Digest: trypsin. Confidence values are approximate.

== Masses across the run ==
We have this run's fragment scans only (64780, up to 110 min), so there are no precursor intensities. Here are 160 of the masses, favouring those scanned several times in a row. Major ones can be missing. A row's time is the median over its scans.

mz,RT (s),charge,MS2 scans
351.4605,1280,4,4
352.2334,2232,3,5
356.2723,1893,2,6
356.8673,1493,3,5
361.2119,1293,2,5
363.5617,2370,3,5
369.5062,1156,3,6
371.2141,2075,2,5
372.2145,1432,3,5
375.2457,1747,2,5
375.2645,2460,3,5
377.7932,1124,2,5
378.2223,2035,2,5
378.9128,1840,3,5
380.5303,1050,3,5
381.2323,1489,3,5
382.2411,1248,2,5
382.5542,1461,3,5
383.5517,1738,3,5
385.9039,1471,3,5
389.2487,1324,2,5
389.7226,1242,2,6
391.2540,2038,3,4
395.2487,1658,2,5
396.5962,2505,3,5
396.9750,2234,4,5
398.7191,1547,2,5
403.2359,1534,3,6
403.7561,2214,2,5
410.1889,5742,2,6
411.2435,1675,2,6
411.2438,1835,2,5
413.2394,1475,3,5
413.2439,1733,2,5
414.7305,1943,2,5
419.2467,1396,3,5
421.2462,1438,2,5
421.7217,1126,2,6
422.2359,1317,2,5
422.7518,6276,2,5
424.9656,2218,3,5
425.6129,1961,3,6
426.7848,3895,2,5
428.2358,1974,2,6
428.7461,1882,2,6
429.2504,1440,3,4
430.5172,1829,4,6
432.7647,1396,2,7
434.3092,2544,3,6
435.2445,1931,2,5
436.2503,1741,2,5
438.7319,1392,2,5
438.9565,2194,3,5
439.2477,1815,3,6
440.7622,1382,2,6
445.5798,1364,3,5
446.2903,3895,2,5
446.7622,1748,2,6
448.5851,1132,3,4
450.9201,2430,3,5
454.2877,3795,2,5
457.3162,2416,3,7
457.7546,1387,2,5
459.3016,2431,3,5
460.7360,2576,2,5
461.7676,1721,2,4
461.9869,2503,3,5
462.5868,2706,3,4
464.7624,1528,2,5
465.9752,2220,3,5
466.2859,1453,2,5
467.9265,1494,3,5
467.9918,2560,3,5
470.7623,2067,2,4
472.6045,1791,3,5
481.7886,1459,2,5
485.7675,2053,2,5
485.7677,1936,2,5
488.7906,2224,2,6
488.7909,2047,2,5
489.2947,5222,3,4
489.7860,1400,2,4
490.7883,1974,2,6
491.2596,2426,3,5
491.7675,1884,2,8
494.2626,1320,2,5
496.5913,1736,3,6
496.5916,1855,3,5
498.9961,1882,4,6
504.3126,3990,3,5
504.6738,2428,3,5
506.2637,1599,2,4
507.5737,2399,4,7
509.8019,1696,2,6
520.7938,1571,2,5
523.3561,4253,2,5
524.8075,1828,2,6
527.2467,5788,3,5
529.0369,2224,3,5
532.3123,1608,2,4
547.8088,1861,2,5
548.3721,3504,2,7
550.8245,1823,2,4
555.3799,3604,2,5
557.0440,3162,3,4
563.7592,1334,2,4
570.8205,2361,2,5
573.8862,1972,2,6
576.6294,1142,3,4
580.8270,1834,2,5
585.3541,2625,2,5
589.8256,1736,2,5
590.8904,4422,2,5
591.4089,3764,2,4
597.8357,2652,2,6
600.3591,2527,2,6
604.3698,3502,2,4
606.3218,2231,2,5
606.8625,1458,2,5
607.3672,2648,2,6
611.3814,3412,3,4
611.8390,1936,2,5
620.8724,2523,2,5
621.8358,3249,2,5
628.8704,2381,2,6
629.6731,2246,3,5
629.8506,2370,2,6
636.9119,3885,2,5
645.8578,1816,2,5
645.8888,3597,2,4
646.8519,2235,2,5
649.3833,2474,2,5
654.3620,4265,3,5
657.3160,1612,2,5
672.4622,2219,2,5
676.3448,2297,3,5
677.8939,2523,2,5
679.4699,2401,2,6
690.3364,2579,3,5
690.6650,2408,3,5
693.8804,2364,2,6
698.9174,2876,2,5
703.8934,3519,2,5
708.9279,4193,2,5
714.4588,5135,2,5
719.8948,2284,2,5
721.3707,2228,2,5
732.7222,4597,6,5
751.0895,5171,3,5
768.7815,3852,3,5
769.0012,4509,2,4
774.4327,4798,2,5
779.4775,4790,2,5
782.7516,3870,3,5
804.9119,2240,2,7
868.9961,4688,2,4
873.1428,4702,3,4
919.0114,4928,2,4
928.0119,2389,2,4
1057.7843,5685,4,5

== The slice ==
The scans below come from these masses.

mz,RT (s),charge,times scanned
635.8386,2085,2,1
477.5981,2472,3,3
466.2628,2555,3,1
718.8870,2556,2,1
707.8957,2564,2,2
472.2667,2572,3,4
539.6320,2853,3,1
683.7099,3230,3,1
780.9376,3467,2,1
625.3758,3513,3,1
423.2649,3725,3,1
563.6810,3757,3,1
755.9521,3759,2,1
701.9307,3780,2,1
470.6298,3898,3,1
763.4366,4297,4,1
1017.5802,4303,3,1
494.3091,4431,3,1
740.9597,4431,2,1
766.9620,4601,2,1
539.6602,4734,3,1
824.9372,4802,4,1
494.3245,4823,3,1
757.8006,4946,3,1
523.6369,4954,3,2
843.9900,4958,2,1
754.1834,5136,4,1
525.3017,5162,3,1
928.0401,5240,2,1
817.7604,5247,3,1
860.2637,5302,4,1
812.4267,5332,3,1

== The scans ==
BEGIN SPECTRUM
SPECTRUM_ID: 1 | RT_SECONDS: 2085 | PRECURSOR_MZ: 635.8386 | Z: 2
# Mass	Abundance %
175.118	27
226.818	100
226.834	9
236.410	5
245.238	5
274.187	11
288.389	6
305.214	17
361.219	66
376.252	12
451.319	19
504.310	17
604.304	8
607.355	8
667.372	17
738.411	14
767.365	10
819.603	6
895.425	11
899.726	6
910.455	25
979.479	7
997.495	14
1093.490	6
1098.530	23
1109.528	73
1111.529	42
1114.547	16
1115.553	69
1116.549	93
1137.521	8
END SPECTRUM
Best hit: [TMTpro]-AQYAGN[Deamidated]SVR, probability 99%
Peaks accounted for: 175.118: y1, 274.187: y2, 305.214: tag ion, 361.219: y3, 376.252: b1, 504.310: b2, 604.304: y6, 667.372: b3, 738.411: b4, 767.365: y7, 895.425: y8, 910.455: b6, 979.479: b7-H2O, 997.495: b7

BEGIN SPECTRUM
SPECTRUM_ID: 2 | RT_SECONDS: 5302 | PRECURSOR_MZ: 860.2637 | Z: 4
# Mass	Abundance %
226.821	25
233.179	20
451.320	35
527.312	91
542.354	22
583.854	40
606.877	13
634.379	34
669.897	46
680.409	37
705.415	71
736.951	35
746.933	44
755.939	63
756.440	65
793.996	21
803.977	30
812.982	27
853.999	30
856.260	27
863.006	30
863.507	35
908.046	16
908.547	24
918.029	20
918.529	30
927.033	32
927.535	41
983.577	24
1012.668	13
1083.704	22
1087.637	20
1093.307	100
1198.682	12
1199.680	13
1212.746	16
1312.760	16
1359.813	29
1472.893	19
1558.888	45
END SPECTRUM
Best hit: [TMTpro]-SK[TMTpro]NDITAATLTQIIFEAEK[TMTpro]K[TMTpro], probability 99%
Peaks accounted for: 451.320: y1, 527.312: b4 2+, 542.354: y4 2+, 583.854: b5 2+, 606.877: y5 2+, 634.379: b6 2+, 669.897: b7 2+, 680.409: y6 2+, 705.415: b8 2+, 736.951: y7 2+, 746.933: b9-H2O 2+, 755.939: b9 2+, 756.440: b9 2+ M+1, 853.999: b11-H2O 2+, 863.006: b11 2+, 863.507: b11 2+ M+1, 908.046: y10 2+, 908.547: y10 2+ M+1, 918.029: b12-H2O 2+, 918.529: b12-NH3 2+, 927.033: b12 2+, 927.535: b12 2+ M+1, 983.577: b13 2+, 1012.668: y3, 1083.704: y4, 1212.746: y5, 1359.813: y6, 1472.893: y7

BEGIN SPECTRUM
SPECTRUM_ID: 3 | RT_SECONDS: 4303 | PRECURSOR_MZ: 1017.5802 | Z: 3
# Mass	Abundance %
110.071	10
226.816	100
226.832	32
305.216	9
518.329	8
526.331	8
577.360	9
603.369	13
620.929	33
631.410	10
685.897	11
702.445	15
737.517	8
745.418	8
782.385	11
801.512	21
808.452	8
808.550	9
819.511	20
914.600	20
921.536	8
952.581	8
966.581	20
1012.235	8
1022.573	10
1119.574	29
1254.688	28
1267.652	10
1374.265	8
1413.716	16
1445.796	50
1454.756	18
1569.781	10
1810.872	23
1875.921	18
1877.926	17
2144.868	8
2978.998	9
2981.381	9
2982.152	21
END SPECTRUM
Best hit: [TMTpro]-K[TMTpro]AK[TMTpro]PGQDFFPLTVNYQER, probability 90%
Peaks accounted for: 305.216: tag ion, 620.929: b3 2+, 737.517: b1, 808.550: b2, 819.511: b7 2+, 966.581: b9 2+, 1119.574: y9, 1374.265: b16 2+, 1413.716: y11, 1810.872: y15

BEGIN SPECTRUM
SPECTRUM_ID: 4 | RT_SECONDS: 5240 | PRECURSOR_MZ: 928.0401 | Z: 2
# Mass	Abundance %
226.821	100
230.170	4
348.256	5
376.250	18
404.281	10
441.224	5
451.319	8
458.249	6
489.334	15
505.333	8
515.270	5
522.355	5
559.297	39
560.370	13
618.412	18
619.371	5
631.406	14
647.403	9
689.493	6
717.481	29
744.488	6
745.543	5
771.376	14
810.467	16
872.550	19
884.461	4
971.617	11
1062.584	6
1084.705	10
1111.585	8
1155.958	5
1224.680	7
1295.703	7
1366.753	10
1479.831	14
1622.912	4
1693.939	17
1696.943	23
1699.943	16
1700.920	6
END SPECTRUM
Best hit: [TMTpro]-AIAALQVLPDTPWR, probability 99%
Peaks accounted for: 348.256: a1, 376.250: b1, 441.224: y3-NH3, 458.249: y3, 489.334: b2, 559.297: y4, 560.370: b3, 631.406: b4, 744.488: b5, 771.376: y6, 872.550: b6, 884.461: y7, 971.617: b7, 1084.705: b8, 1111.585: y9, 1224.680: y10, 1295.703: y11, 1366.753: y12, 1479.831: y13

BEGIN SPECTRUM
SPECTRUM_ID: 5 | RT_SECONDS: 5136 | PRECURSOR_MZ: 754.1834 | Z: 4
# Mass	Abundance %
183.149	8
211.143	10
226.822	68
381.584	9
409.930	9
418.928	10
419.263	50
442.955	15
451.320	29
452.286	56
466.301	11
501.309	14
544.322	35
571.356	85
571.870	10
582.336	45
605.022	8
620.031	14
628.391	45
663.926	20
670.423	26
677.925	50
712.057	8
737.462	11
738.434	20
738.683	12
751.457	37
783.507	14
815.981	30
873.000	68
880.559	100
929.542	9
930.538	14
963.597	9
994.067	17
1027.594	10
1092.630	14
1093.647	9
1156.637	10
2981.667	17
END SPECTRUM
Best hit: [TMTpro]-HK[TMTpro]GPLNVFENIEM[Oxidation]PLVPVLSR, probability 99%
Peaks accounted for: 183.149: int(PL-CO), 211.143: int(PL), 419.263: b6 3+, 452.286: b7 3+, 466.301: b3 2+, 501.309: b8 3+, 544.322: b9 3+, 571.356: y5, 582.336: b10 3+, 620.031: b11 3+, 628.391: b6 2+, 670.423: y6, 677.925: b7 2+, 712.057: b13 3+, 751.457: b8 2+, 783.507: y7, 815.981: b9 2+, 873.000: b10 2+, 880.559: y8, 929.542: b11 2+, 963.597: y9-CH4SO, 994.067: b12 2+, 1027.594: y9, 1156.637: y10

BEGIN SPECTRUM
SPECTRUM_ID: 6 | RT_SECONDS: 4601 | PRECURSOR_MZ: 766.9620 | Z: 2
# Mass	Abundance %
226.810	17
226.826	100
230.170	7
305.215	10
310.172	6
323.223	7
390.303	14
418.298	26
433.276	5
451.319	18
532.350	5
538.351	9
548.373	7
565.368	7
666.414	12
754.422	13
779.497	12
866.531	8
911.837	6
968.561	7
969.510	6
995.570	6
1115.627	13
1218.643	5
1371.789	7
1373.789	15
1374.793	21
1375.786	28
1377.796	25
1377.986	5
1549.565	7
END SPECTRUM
Best hit: [TMTpro]-LFTLSESK[TMTpro], probability 99%
Peaks accounted for: 305.215: tag ion, 390.303: a1, 418.298: b1, 451.319: y1, 538.351: y2, 565.368: b2, 666.414: b3, 754.422: y4, 779.497: b4, 866.531: b5, 968.561: y6, 995.570: b6, 1115.627: y7

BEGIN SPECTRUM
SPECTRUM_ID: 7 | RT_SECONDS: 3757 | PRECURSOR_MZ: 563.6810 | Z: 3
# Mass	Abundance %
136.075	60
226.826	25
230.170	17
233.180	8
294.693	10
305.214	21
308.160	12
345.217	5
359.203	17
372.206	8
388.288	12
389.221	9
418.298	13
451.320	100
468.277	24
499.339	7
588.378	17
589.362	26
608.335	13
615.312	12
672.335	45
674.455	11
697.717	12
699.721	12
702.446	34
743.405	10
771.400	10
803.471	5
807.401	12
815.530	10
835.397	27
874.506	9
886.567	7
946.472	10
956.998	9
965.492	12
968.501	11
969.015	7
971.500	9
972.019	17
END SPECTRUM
Best hit: [TMTpro]-LNGLIANTHK[TMTpro], probability 99%
Peaks accounted for: 294.693: y2 2+, 305.214: tag ion, 345.217: y3 2+, 418.298: b1, 451.320: y1, 588.378: y2, 589.362: b3, 674.455: a4, 702.446: b4, 803.471: y4, 815.530: b5, 874.506: y5, 886.567: b6

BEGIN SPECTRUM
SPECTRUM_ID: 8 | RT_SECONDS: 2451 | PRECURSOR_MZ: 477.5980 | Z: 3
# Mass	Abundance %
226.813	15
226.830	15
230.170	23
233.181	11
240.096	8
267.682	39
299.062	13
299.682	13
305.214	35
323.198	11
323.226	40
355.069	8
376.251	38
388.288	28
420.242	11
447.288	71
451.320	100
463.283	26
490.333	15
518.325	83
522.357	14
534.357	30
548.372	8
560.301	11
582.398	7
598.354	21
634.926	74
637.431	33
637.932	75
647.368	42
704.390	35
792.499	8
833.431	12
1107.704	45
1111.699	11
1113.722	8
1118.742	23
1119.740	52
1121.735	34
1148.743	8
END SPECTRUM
Best hit: [TMTpro]-AAAEGEM[Oxidation]K[TMTpro], probability 99%
Peaks accounted for: 267.682: y2-CH4SO 2+, 299.682: y2 2+, 305.214: tag ion, 376.251: b1, 447.288: b2, 451.320: y1, 490.333: a3, 518.325: b3, 534.357: y2-CH4SO, 598.354: y2, 647.368: b4, 704.390: b5, 833.431: b6

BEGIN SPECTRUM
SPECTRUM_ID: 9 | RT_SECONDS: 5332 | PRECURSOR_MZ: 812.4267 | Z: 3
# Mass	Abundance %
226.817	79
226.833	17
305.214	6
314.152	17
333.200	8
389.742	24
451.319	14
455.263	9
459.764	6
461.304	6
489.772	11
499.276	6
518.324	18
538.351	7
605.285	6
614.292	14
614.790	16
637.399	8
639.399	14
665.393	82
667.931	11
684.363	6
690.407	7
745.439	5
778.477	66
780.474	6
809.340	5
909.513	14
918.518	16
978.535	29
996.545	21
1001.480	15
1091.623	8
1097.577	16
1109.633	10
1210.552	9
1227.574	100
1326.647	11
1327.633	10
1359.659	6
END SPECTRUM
Best hit: [TMTpro]-GVGFLMSLVPETSQ[Deamidated]HQLMR, probability 90%; alternatively [TMTpro]-GVGFLMSLVPETSQHQ[Deamidated]LMR, probability 5%
Fragments explained for the first candidate: 305.214: tag ion, 461.304: b2, 518.324: b3, 605.285: y10-H2O 2+, 614.292: y10 2+, 614.790: y10 2+ M+1, 637.399: a4, 665.393: b4, 684.363: y5, 778.477: b5, 909.513: b6, 978.535: b7-H2O, 996.545: b7, 1001.480: y8, 1091.623: b8-H2O, 1109.633: b8, 1210.552: y10-NH3, 1227.574: y10, 1326.647: y11

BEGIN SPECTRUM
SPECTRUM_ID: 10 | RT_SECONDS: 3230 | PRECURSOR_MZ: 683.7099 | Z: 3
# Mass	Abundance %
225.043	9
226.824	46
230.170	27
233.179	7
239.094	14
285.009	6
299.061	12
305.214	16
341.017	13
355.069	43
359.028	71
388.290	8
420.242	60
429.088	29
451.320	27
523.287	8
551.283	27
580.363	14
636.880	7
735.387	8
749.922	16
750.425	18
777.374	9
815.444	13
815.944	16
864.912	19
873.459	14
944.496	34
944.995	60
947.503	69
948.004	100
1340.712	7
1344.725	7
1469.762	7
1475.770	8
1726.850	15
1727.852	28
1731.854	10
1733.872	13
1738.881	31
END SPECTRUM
Best hit: [TMTpro]-DMPEEMK[TMTpro]EK[TMTpro], probability 99%
Peaks accounted for: 305.214: tag ion, 420.242: b1, 451.320: y1, 523.287: a2, 551.283: b2, 580.363: y2, 636.880: y5 2+, 735.387: b7 2+, 749.922: y7 2+, 750.425: y7 2+ M+1, 777.374: b4, 815.444: y8 2+, 815.944: y8 2+ M+1, 1469.762: b7

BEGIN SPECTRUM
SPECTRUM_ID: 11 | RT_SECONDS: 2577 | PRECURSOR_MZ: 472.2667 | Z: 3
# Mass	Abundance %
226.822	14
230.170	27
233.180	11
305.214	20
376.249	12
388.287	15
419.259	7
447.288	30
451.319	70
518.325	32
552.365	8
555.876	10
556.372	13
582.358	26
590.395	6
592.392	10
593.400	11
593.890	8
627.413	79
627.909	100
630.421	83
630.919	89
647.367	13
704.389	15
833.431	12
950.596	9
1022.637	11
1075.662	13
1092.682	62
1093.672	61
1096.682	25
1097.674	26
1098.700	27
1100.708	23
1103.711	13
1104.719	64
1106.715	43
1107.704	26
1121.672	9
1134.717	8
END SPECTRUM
Relative to scan 8, the neutral mass is about 15.99 Da lighter. Shared peaks include that scan's b1, b2, b3, b4, b5, b6 and y1. Moved by the same mass: that scan's y2 to 582.358.
Best hit: [TMTpro]-AAAEGEMK[TMTpro], probability 99%
Peaks accounted for: 305.214: tag ion, 376.249: b1, 447.288: b2, 451.319: y1, 518.325: b3, 582.358: y2, 647.367: b4, 704.389: b5, 833.431: b6

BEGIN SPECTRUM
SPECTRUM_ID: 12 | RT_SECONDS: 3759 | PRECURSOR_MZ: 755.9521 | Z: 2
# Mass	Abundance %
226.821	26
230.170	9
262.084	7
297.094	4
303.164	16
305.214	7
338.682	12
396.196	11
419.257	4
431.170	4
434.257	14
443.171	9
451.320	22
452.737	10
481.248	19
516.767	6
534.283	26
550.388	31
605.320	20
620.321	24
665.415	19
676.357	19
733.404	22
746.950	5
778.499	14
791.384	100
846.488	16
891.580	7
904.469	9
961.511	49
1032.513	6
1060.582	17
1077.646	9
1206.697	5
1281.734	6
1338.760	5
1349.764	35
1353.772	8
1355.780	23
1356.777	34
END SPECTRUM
Best hit: [TMTpro]-EGEIIDVK[TMTpro], probability 99%
Peaks accounted for: 305.214: tag ion, 434.257: b1, 451.320: y1, 550.388: y2, 620.321: b3, 665.415: y3, 733.404: b4, 746.950: precursor-H2O 2+, 778.499: y4, 846.488: b5, 891.580: y5, 961.511: b6, 1060.582: b7, 1077.646: y7
Further peaks fit a co-eluting peptide: [TMTpro]-NDAADLGAAGGM[Oxidation]GGMGGMGGM[Oxidation]M, charge 3, m/z 755.65; its peaks: 297.094: y2, 534.283: b2, 605.320: b3, 676.357: b4, 791.384: b5, 904.469: b6

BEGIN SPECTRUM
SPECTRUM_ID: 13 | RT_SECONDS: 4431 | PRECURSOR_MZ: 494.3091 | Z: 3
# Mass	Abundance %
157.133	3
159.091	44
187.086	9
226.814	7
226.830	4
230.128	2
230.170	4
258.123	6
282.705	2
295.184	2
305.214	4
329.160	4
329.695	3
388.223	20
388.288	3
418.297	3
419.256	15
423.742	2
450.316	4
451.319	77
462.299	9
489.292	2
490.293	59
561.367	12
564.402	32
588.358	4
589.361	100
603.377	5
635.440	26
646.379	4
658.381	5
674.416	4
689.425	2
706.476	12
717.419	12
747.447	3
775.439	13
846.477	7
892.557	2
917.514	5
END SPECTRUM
Best hit: [TMTpro]-NAVWAAIK[TMTpro], probability 99%
Peaks accounted for: 159.091: Imm-W, 230.128: int(WA-CO), 258.123: int(WA), 282.705: y2 2+, 305.214: tag ion, 329.160: int(WAA), 419.256: b1, 451.319: y1, 462.299: a2, 490.293: b2, 561.367: a3, 564.402: y2, 589.361: b3, 635.440: y3, 706.476: y4, 747.447: a4, 775.439: b4, 846.477: b5, 892.557: y5, 917.514: b6

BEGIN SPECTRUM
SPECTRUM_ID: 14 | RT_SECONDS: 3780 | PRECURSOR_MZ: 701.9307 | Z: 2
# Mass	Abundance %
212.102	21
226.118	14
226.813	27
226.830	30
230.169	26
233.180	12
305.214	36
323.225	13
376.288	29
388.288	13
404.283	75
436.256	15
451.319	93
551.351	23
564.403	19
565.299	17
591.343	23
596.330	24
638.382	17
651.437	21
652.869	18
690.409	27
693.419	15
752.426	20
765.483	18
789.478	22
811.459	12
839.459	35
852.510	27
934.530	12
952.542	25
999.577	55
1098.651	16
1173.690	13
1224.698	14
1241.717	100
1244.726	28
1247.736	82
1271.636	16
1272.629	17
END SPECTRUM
Best hit: [TMTpro]-VFSNSIK[TMTpro], probability 99%
Peaks accounted for: 305.214: tag ion, 376.288: a1, 404.283: b1, 451.319: y1, 551.351: b2, 564.403: y2, 638.382: b3, 651.437: y3, 693.419: precursor-NH3 2+, 752.426: b4, 765.483: y4, 811.459: a5, 839.459: b5, 852.510: y5, 934.530: b6-H2O, 952.542: b6, 999.577: y6

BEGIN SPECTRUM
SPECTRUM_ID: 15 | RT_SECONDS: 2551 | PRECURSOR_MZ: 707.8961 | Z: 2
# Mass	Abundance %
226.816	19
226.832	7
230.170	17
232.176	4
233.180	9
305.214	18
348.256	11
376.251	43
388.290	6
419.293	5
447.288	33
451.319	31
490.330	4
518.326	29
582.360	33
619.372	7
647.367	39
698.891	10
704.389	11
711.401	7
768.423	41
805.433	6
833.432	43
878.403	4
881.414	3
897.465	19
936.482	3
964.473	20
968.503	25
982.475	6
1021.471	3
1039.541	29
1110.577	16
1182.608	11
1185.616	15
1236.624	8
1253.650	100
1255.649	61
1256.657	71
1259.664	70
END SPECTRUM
Same neutral mass as scan 11, at another charge and at about the same time. Shared peaks include that scan's b1, b2, b3, b4, b5, b6, y1 and y2.
Best hit: [TMTpro]-AAAEGEMK[TMTpro], probability 99%
Peaks accounted for: 305.214: tag ion, 348.256: a1, 376.251: b1, 419.293: a2, 447.288: b2, 451.319: y1, 490.330: a3, 518.326: b3, 582.360: y2, 619.372: a4, 647.367: b4, 698.891: precursor-H2O 2+, 704.389: b5, 711.401: y3, 768.423: y4, 805.433: a6, 833.432: b6, 897.465: y5, 936.482: a7, 964.473: b7, 968.503: y6, 1039.541: y7

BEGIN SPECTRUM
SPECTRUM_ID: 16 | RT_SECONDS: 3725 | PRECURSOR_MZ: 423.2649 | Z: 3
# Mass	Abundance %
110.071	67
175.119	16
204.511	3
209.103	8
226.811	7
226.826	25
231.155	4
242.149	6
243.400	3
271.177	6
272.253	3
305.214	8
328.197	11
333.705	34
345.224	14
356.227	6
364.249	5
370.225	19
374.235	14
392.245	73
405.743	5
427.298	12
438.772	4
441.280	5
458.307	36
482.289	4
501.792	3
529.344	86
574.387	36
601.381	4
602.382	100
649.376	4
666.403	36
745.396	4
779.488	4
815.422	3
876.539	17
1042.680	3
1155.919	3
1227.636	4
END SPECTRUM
Best hit: [TMTpro]-SPLHALGLR, probability 99%
Peaks accounted for: 110.071: Imm-H, 175.119: y1, 209.103: int(HA), 242.149: int(ALG), 271.177: y2-NH3, 305.214: tag ion, 328.197: y3-NH3, 333.705: y6 2+, 345.224: y3, 364.249: a1, 370.225: b4 2+, 392.245: b1, 405.743: b5 2+, 438.772: y8 2+, 441.280: y4-NH3, 458.307: y4, 529.344: y5, 574.387: a3, 602.382: b3, 649.376: y6-NH3, 666.403: y6, 779.488: y7, 876.539: y8

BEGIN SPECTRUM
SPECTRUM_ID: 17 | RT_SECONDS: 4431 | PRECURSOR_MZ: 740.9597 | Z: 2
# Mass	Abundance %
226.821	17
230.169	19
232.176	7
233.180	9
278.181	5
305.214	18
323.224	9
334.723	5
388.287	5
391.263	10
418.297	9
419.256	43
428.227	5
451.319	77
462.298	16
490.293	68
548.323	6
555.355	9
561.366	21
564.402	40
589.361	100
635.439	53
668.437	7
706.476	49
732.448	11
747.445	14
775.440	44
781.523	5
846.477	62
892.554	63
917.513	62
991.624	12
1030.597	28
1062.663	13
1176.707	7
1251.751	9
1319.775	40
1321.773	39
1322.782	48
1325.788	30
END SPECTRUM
Same neutral mass as scan 13, in a different charge state and at about the same time. Shared peaks include that scan's b4, b5, b6, y1, y2, y3, y4 and y5.
Best hit: [TMTpro]-NAVWAAIK[TMTpro], probability 99%
Peaks accounted for: 305.214: tag ion, 391.263: a1, 419.256: b1, 428.227: int(AVWA), 451.319: y1, 462.298: a2, 490.293: b2, 561.366: a3, 564.402: y2, 589.361: b3, 635.439: y3, 706.476: y4, 732.448: precursor-NH3 2+, 747.445: a4, 775.440: b4, 846.477: b5, 892.554: y5, 917.513: b6, 991.624: y6, 1030.597: b7, 1062.663: y7

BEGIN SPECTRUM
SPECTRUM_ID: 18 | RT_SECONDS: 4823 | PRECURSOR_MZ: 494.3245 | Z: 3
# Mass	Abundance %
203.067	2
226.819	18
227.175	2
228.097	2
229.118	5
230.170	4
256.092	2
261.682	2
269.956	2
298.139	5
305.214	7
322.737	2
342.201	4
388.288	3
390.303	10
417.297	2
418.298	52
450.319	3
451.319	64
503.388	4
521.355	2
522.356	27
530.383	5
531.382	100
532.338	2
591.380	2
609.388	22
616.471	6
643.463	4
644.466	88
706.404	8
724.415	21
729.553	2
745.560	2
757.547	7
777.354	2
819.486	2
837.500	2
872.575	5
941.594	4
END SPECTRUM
Best hit: [TMTpro]-IILLDSAK[TMTpro], probability 99%
Peaks accounted for: 203.067: int(DS), 227.175: int(IL), 229.118: int(LD), 261.682: y2 2+, 305.214: tag ion, 342.201: int(LLD), 390.303: a1, 418.298: b1, 451.319: y1, 503.388: a2, 522.356: y2, 531.382: b2, 532.338: y7 2+, 591.380: y3-H2O, 609.388: y3, 616.471: a3, 644.466: b3, 706.404: y4-H2O, 724.415: y4, 729.553: a4, 757.547: b4, 819.486: y5-H2O, 837.500: y5, 872.575: b5, 941.594: b6-H2O

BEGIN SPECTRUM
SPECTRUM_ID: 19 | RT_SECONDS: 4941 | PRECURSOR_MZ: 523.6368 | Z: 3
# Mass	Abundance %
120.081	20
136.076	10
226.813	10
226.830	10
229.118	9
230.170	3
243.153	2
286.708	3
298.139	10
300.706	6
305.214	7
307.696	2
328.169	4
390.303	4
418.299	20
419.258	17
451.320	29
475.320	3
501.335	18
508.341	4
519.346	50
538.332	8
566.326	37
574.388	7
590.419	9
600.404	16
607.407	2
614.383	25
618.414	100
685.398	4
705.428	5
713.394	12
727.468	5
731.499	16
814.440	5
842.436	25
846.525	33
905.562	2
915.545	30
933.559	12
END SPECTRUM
Best hit: [TMTpro]-NFFEIYK[TMTpro], probability 99%
Peaks accounted for: 120.081: Imm-F, 136.076: Imm-Y, 305.214: tag ion, 307.696: y2 2+, 419.258: b1, 451.320: y1, 538.332: a2, 566.326: b2, 614.383: y2, 685.398: a3, 713.394: b3, 727.468: y3, 814.440: a4, 842.436: b4

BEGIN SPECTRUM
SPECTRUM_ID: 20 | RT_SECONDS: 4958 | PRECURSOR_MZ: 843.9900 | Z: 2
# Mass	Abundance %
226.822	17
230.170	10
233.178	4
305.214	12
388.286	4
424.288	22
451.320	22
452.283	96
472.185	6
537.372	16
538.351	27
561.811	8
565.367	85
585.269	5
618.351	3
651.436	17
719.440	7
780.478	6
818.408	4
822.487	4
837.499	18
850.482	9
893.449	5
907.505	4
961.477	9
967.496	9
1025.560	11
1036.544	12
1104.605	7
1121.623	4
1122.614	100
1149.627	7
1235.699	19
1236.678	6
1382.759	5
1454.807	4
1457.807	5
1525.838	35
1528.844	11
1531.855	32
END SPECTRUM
Best hit: [TMTpro]-FLPGMGELSK[TMTpro], probability 99%
Peaks accounted for: 305.214: tag ion, 424.288: a1, 451.320: y1, 452.283: b1, 472.185: int(PGMGE), 537.372: a2, 538.351: y2, 561.811: y8 2+, 565.367: b2, 585.269: int(PGMGEL), 618.351: y9 2+, 651.436: y3, 719.440: b4, 780.478: y4, 822.487: a5, 837.499: y5, 850.482: b5, 907.505: b6, 1025.560: y7, 1036.544: b7, 1104.605: y8-H2O, 1122.614: y8, 1149.627: b8, 1235.699: y9

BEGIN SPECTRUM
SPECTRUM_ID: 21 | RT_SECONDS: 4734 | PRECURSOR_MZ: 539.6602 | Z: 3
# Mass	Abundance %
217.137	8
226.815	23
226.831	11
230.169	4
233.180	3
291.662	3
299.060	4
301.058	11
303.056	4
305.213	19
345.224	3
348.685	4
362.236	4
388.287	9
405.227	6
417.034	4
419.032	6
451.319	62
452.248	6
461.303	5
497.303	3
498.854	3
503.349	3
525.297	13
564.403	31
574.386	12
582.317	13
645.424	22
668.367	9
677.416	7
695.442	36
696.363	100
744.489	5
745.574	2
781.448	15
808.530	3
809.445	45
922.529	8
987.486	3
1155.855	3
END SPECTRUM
Best hit: [TMTpro]-GYGNLIMIK[TMTpro], probability 99%
Peaks accounted for: 305.213: tag ion, 362.236: b1, 451.319: y1, 461.303: y5 2+, 497.303: a2, 525.297: b2, 564.403: y2, 582.317: b3, 668.367: a4, 695.442: y3, 696.363: b4, 781.448: a5, 808.530: y4, 809.445: b5, 922.529: b6

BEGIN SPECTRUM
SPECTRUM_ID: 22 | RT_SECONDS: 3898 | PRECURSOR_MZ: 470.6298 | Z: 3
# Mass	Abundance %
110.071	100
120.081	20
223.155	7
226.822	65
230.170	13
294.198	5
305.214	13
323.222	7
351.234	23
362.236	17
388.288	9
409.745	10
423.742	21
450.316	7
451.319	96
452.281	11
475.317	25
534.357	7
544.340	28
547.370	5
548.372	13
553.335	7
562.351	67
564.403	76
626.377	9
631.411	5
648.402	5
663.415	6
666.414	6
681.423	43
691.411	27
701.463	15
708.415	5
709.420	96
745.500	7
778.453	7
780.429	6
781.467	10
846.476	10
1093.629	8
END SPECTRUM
Best hit: [TMTpro]-GLSFHIK[TMTpro], probability 99%
Peaks accounted for: 110.071: Imm-H, 120.081: Imm-F, 305.214: tag ion, 351.234: y3 2+, 362.236: b1, 423.742: b5 2+, 451.319: y1, 475.317: b2, 534.357: a3, 544.340: b3-H2O, 562.351: b3, 564.403: y2, 681.423: a4, 691.411: b4-H2O, 701.463: y3, 709.420: b4, 846.476: b5

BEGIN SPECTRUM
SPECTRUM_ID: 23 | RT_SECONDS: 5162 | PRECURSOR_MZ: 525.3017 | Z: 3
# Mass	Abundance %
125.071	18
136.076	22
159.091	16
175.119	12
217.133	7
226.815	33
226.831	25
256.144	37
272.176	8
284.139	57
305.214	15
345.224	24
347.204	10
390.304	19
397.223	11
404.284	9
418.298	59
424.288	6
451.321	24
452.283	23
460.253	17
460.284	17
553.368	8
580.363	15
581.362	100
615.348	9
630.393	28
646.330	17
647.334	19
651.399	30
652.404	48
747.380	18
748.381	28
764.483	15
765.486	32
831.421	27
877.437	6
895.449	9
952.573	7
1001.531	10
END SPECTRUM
Best hit: [TMTpro]-FYTDLGLLTAR, probability 99%
Peaks accounted for: 136.076: Imm-Y, 175.119: y1, 305.214: tag ion, 347.204: y3, 424.288: a1, 452.283: b1, 460.284: y4, 615.348: b2, 630.393: y6, 831.421: b4, 1001.531: b6
Further peaks fit a co-eluting peptide: [TMTpro]-LYPFTWDAVR, charge 3, m/z 524.62; its peaks: 345.224: y3, 460.253: y4, 581.362: b2, 646.330: y5, 747.380: y6

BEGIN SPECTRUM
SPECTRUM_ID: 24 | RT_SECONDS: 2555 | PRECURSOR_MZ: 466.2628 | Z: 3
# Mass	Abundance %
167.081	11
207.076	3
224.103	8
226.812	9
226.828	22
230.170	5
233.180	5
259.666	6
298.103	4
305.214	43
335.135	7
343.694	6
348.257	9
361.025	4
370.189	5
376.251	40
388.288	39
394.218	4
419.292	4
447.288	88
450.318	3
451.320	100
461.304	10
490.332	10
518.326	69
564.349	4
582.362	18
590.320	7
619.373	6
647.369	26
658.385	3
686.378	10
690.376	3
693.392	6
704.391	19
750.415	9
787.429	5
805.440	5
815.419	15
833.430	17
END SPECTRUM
Against scan 15, the neutral mass is about 18.01 Da lighter. The peaks in common include scan 15's b1, b2, b3, b4, b5, y1 and y2. Shifted by that mass: that scan's b6 to 815.419, y3 to 693.392, y4 to 750.415.
Best hit: [TMTpro]-AAAEGE[Dehydrated]MK[TMTpro], probability 85%
Peaks accounted for: 298.103: int(EGE[Dehydrated]), 305.214: tag ion, 348.257: a1, 376.251: b1, 419.292: a2, 447.288: b2, 451.320: y1, 490.332: a3, 518.326: b3, 564.349: y2-H2O, 582.362: y2, 619.373: a4, 647.369: b4, 686.378: b5-H2O, 693.392: y3, 704.391: b5, 750.415: y4, 787.429: a6, 815.419: b6

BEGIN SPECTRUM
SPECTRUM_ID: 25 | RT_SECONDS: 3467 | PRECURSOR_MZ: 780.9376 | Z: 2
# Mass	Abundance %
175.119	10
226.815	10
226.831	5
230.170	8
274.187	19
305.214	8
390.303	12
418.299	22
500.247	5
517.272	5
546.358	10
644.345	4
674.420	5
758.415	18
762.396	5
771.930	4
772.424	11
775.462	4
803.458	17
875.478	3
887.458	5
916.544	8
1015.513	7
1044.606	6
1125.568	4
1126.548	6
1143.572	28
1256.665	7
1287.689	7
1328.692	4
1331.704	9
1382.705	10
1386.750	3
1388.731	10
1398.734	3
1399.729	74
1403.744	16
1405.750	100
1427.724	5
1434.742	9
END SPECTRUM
Best hit: [TMTpro]-IQQELQNEVR, probability 99%
Peaks accounted for: 175.119: y1, 274.187: y2, 305.214: tag ion, 390.303: a1, 418.299: b1, 500.247: y4-NH3, 517.272: y4, 546.358: b2, 674.420: b3, 758.415: y6, 771.930: precursor-H2O 2+, 772.424: precursor-NH3 2+, 775.462: a4, 803.458: b4, 887.458: y7, 916.544: b5, 1015.513: y8, 1044.606: b6, 1125.568: y9-H2O, 1126.548: y9-NH3, 1143.572: y9, 1287.689: b8, 1386.750: b9

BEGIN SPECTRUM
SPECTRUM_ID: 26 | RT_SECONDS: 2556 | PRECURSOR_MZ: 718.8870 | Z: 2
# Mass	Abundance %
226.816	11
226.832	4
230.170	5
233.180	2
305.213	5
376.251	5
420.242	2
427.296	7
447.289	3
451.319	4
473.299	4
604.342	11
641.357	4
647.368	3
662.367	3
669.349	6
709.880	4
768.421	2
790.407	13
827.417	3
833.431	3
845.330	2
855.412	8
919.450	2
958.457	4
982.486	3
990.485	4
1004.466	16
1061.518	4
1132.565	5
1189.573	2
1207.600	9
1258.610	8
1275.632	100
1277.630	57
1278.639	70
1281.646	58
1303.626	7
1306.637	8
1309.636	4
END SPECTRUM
Best hit: [TMTpro]-AAAEGEMK[TMTpro] + a sodium ion in place of a proton (+21.982 Da) (site open), probability 40%
Peaks accounted for: 305.213: tag ion, 376.251: b1, 447.289: b2, 451.319: y1, 647.368: b4, 709.880: precursor-H2O 2+, 790.407: y4, 827.417: a6, 855.412: b6, 919.450: y5, 990.485: y6, 1061.518: y7

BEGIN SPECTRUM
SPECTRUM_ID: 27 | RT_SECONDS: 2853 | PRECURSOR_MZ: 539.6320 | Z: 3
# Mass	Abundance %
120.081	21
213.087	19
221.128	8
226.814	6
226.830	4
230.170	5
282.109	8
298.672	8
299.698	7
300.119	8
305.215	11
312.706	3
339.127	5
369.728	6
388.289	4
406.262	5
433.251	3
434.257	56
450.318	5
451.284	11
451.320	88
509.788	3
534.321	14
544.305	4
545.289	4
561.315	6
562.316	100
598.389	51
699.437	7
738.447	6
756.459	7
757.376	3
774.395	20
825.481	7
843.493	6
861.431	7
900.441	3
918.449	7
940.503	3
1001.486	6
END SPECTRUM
Best hit: [TMTpro]-EQPDSGTFK[TMTpro], probability 99%
Peaks accounted for: 120.081: Imm-F, 213.087: int(PD), 282.109: int(PDS-H2O), 299.698: y2 2+, 300.119: int(PDS), 305.215: tag ion, 369.728: y4-H2O 2+, 406.262: a1, 434.257: b1, 451.320: y1, 534.321: a2, 544.305: b2-H2O, 545.289: b2-NH3, 562.316: b2, 598.389: y2, 699.437: y3, 738.447: y4-H2O, 756.459: y4, 757.376: b4-NH3, 774.395: b4, 825.481: y5-H2O, 843.493: y5, 861.431: b5, 900.441: b6-H2O, 918.449: b6, 940.503: y6-H2O, 1001.486: b7-H2O

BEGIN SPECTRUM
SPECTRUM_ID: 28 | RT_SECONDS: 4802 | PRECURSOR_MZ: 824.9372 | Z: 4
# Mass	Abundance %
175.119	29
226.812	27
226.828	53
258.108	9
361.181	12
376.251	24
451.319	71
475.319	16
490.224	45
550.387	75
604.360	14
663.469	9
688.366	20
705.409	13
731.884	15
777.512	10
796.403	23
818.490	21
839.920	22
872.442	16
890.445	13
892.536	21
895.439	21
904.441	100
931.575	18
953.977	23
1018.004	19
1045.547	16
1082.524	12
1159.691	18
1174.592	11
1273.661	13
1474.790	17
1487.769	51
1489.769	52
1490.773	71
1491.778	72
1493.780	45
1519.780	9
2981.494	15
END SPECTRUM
Best hit: [TMTpro]-TNREPVM[Oxidation]NLSESEVQEQLDNLVK[TMTpro], probability 99%
Peaks accounted for: 451.319: y1, 550.387: y2, 663.469: y3, 688.366: b9 2+, 731.884: b10 2+, 777.512: y4, 796.403: b11 2+, 839.920: b12 2+, 892.536: y5, 895.439: b13-H2O 2+, 904.441: b13 2+, 953.977: b14 2+, 1018.004: b15 2+, 1082.524: b16 2+
Further peaks fit a co-eluting peptide: [TMTpro]-AVETLILDEADR, charge 2, m/z 824.95; its peaks: 175.119: y1, 361.181: y3, 475.319: b2, 490.224: y4, 604.360: b3, 705.409: b4, 818.490: b5, 931.575: b6, 1045.547: y9, 1159.691: b8, 1174.592: y10, 1273.661: y11, 1474.790: b11

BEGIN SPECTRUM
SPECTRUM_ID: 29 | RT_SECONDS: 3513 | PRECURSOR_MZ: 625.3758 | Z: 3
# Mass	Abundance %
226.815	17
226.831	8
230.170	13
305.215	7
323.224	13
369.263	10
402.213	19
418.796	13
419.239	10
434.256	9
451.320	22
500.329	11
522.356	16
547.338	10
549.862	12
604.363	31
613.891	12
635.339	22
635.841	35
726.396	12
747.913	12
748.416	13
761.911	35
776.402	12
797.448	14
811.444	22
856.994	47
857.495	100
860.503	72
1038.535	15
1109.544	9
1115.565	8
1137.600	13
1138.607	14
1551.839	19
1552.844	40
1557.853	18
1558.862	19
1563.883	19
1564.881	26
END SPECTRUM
Best hit: [TMTpro]-K[TMTpro]VYVQAGTPFR, probability 99%
Peaks accounted for: 305.215: tag ion, 369.263: b1 2+, 402.213: y3-NH3, 418.796: b2 2+, 419.239: y3, 500.329: b3 2+, 549.862: b4 2+, 613.891: b5 2+, 776.402: y7, 1038.535: y9, 1137.600: y10, 1138.607: y10 M+1

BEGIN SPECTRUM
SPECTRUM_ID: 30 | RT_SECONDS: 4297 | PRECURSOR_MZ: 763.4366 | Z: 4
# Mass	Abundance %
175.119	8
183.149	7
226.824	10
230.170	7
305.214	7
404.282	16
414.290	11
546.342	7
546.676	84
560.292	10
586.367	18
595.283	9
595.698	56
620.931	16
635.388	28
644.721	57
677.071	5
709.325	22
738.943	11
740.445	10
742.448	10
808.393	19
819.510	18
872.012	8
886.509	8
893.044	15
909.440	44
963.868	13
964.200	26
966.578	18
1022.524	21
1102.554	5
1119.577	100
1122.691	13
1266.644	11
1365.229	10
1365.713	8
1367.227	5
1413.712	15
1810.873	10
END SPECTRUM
The same neutral mass as scan 3, in a different charge state and at about the same time. The peaks in common include scan 3's b3 2+, b7 2+, b9 2+, y9, y11 and y15.
Best hit: [TMTpro]-K[TMTpro]AK[TMTpro]PGQDFFPLTVNYQER, probability 99%
Peaks accounted for: 175.119: y1, 305.214: tag ion, 414.290: b3 3+, 546.676: b7 3+, 560.292: y9 2+, 595.283: y4, 595.698: b8 3+, 620.931: b3 2+, 644.721: b9 3+, 677.071: b10 3+, 709.325: y5, 808.393: y6, 819.510: b7 2+, 893.044: b8 2+, 909.440: y7, 966.578: b9 2+, 1022.524: y8, 1102.554: y9-NH3, 1119.577: y9, 1266.644: y10, 1413.712: y11, 1810.873: y15

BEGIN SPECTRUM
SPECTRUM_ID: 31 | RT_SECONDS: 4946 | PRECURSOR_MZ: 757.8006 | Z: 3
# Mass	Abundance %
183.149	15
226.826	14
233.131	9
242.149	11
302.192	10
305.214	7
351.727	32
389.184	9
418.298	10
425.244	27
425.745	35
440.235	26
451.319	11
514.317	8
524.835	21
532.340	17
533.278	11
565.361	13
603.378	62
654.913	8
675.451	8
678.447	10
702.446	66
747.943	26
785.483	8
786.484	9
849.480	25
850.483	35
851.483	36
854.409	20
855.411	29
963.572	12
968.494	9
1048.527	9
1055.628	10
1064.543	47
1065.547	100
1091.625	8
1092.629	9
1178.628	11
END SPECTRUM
Best hit: [TMTpro]-VK[TMTpro]PDLFADVINK[TMTpro], probability 90%
Peaks accounted for: 305.214: tag ion, 451.319: y1, 524.835: b4 2+, 565.361: y2, 654.913: b6 2+, 678.447: y3, 747.943: b8 2+, 963.572: y6, 1092.629: y7-H2O

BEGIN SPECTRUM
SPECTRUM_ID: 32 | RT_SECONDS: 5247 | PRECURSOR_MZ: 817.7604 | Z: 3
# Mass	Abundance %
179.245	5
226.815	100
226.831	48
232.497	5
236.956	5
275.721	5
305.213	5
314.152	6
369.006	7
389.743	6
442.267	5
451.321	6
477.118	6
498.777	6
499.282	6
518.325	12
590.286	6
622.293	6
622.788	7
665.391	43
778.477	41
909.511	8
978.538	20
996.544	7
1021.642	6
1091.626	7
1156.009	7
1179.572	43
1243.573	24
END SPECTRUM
Best hit: [TMTpro]-GVGFLMSLVPETSQHQ[Deamidated]LM[Oxidation]R, probability 45%; alternatively [TMTpro]-GVGFLMSLVPETSQ[Deamidated]HQLM[Oxidation]R, probability 25%
Fragments explained for the first candidate: 305.213: tag ion, 518.325: b3, 590.286: y10-CH4SO 2+, 622.293: y10 2+, 665.391: b4, 778.477: b5, 909.511: b6, 978.538: b7-H2O, 996.544: b7, 1091.626: b8-H2O, 1179.572: y10-CH4SO, 1243.573: y10

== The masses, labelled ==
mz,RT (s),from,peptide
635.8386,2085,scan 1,[TMTpro]-AQYAGN[Deamidated]SVR
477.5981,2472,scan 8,[TMTpro]-AAAEGEM[Oxidation]K[TMTpro]
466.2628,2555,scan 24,[TMTpro]-AAAEGE[Dehydrated]MK[TMTpro]
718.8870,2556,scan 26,[TMTpro]-AAAEGEMK[TMTpro] with a sodium ion in place of a proton (+21.982 Da) (unlocalised) (only a guess)
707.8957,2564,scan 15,[TMTpro]-AAAEGEMK[TMTpro]
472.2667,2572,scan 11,[TMTpro]-AAAEGEMK[TMTpro]
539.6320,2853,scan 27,[TMTpro]-EQPDSGTFK[TMTpro]
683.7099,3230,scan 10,[TMTpro]-DMPEEMK[TMTpro]EK[TMTpro]
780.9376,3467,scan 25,[TMTpro]-IQQELQNEVR
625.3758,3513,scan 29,[TMTpro]-K[TMTpro]VYVQAGTPFR
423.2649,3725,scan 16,[TMTpro]-SPLHALGLR
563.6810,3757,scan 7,[TMTpro]-LNGLIANTHK[TMTpro]
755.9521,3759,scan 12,[TMTpro]-EGEIIDVK[TMTpro]
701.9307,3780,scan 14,[TMTpro]-VFSNSIK[TMTpro]
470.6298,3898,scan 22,[TMTpro]-GLSFHIK[TMTpro]
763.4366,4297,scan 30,[TMTpro]-K[TMTpro]AK[TMTpro]PGQDFFPLTVNYQER
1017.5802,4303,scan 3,[TMTpro]-K[TMTpro]AK[TMTpro]PGQDFFPLTVNYQER
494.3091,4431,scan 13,[TMTpro]-NAVWAAIK[TMTpro]
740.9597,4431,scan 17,[TMTpro]-NAVWAAIK[TMTpro]
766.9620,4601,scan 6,[TMTpro]-LFTLSESK[TMTpro]
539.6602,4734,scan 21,[TMTpro]-GYGNLIMIK[TMTpro]
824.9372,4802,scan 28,[TMTpro]-TNREPVM[Oxidation]NLSESEVQEQLDNLVK[TMTpro]
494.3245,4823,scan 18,[TMTpro]-IILLDSAK[TMTpro]
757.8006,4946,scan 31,[TMTpro]-VK[TMTpro]PDLFADVINK[TMTpro]
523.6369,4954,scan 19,[TMTpro]-NFFEIYK[TMTpro]
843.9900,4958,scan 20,[TMTpro]-FLPGMGELSK[TMTpro]
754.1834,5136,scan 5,[TMTpro]-HK[TMTpro]GPLNVFENIEM[Oxidation]PLVPVLSR
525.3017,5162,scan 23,[TMTpro]-FYTDLGLLTAR
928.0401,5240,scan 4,[TMTpro]-AIAALQVLPDTPWR
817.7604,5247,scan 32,[TMTpro]-GVGFLMSLVPETSQHQ[Deamidated]LM[Oxidation]R (only a guess)
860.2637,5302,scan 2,[TMTpro]-SK[TMTpro]NDITAATLTQIIFEAEK[TMTpro]K[TMTpro]
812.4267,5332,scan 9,[TMTpro]-GVGFLMSLVPETSQ[Deamidated]HQLMR (site uncertain)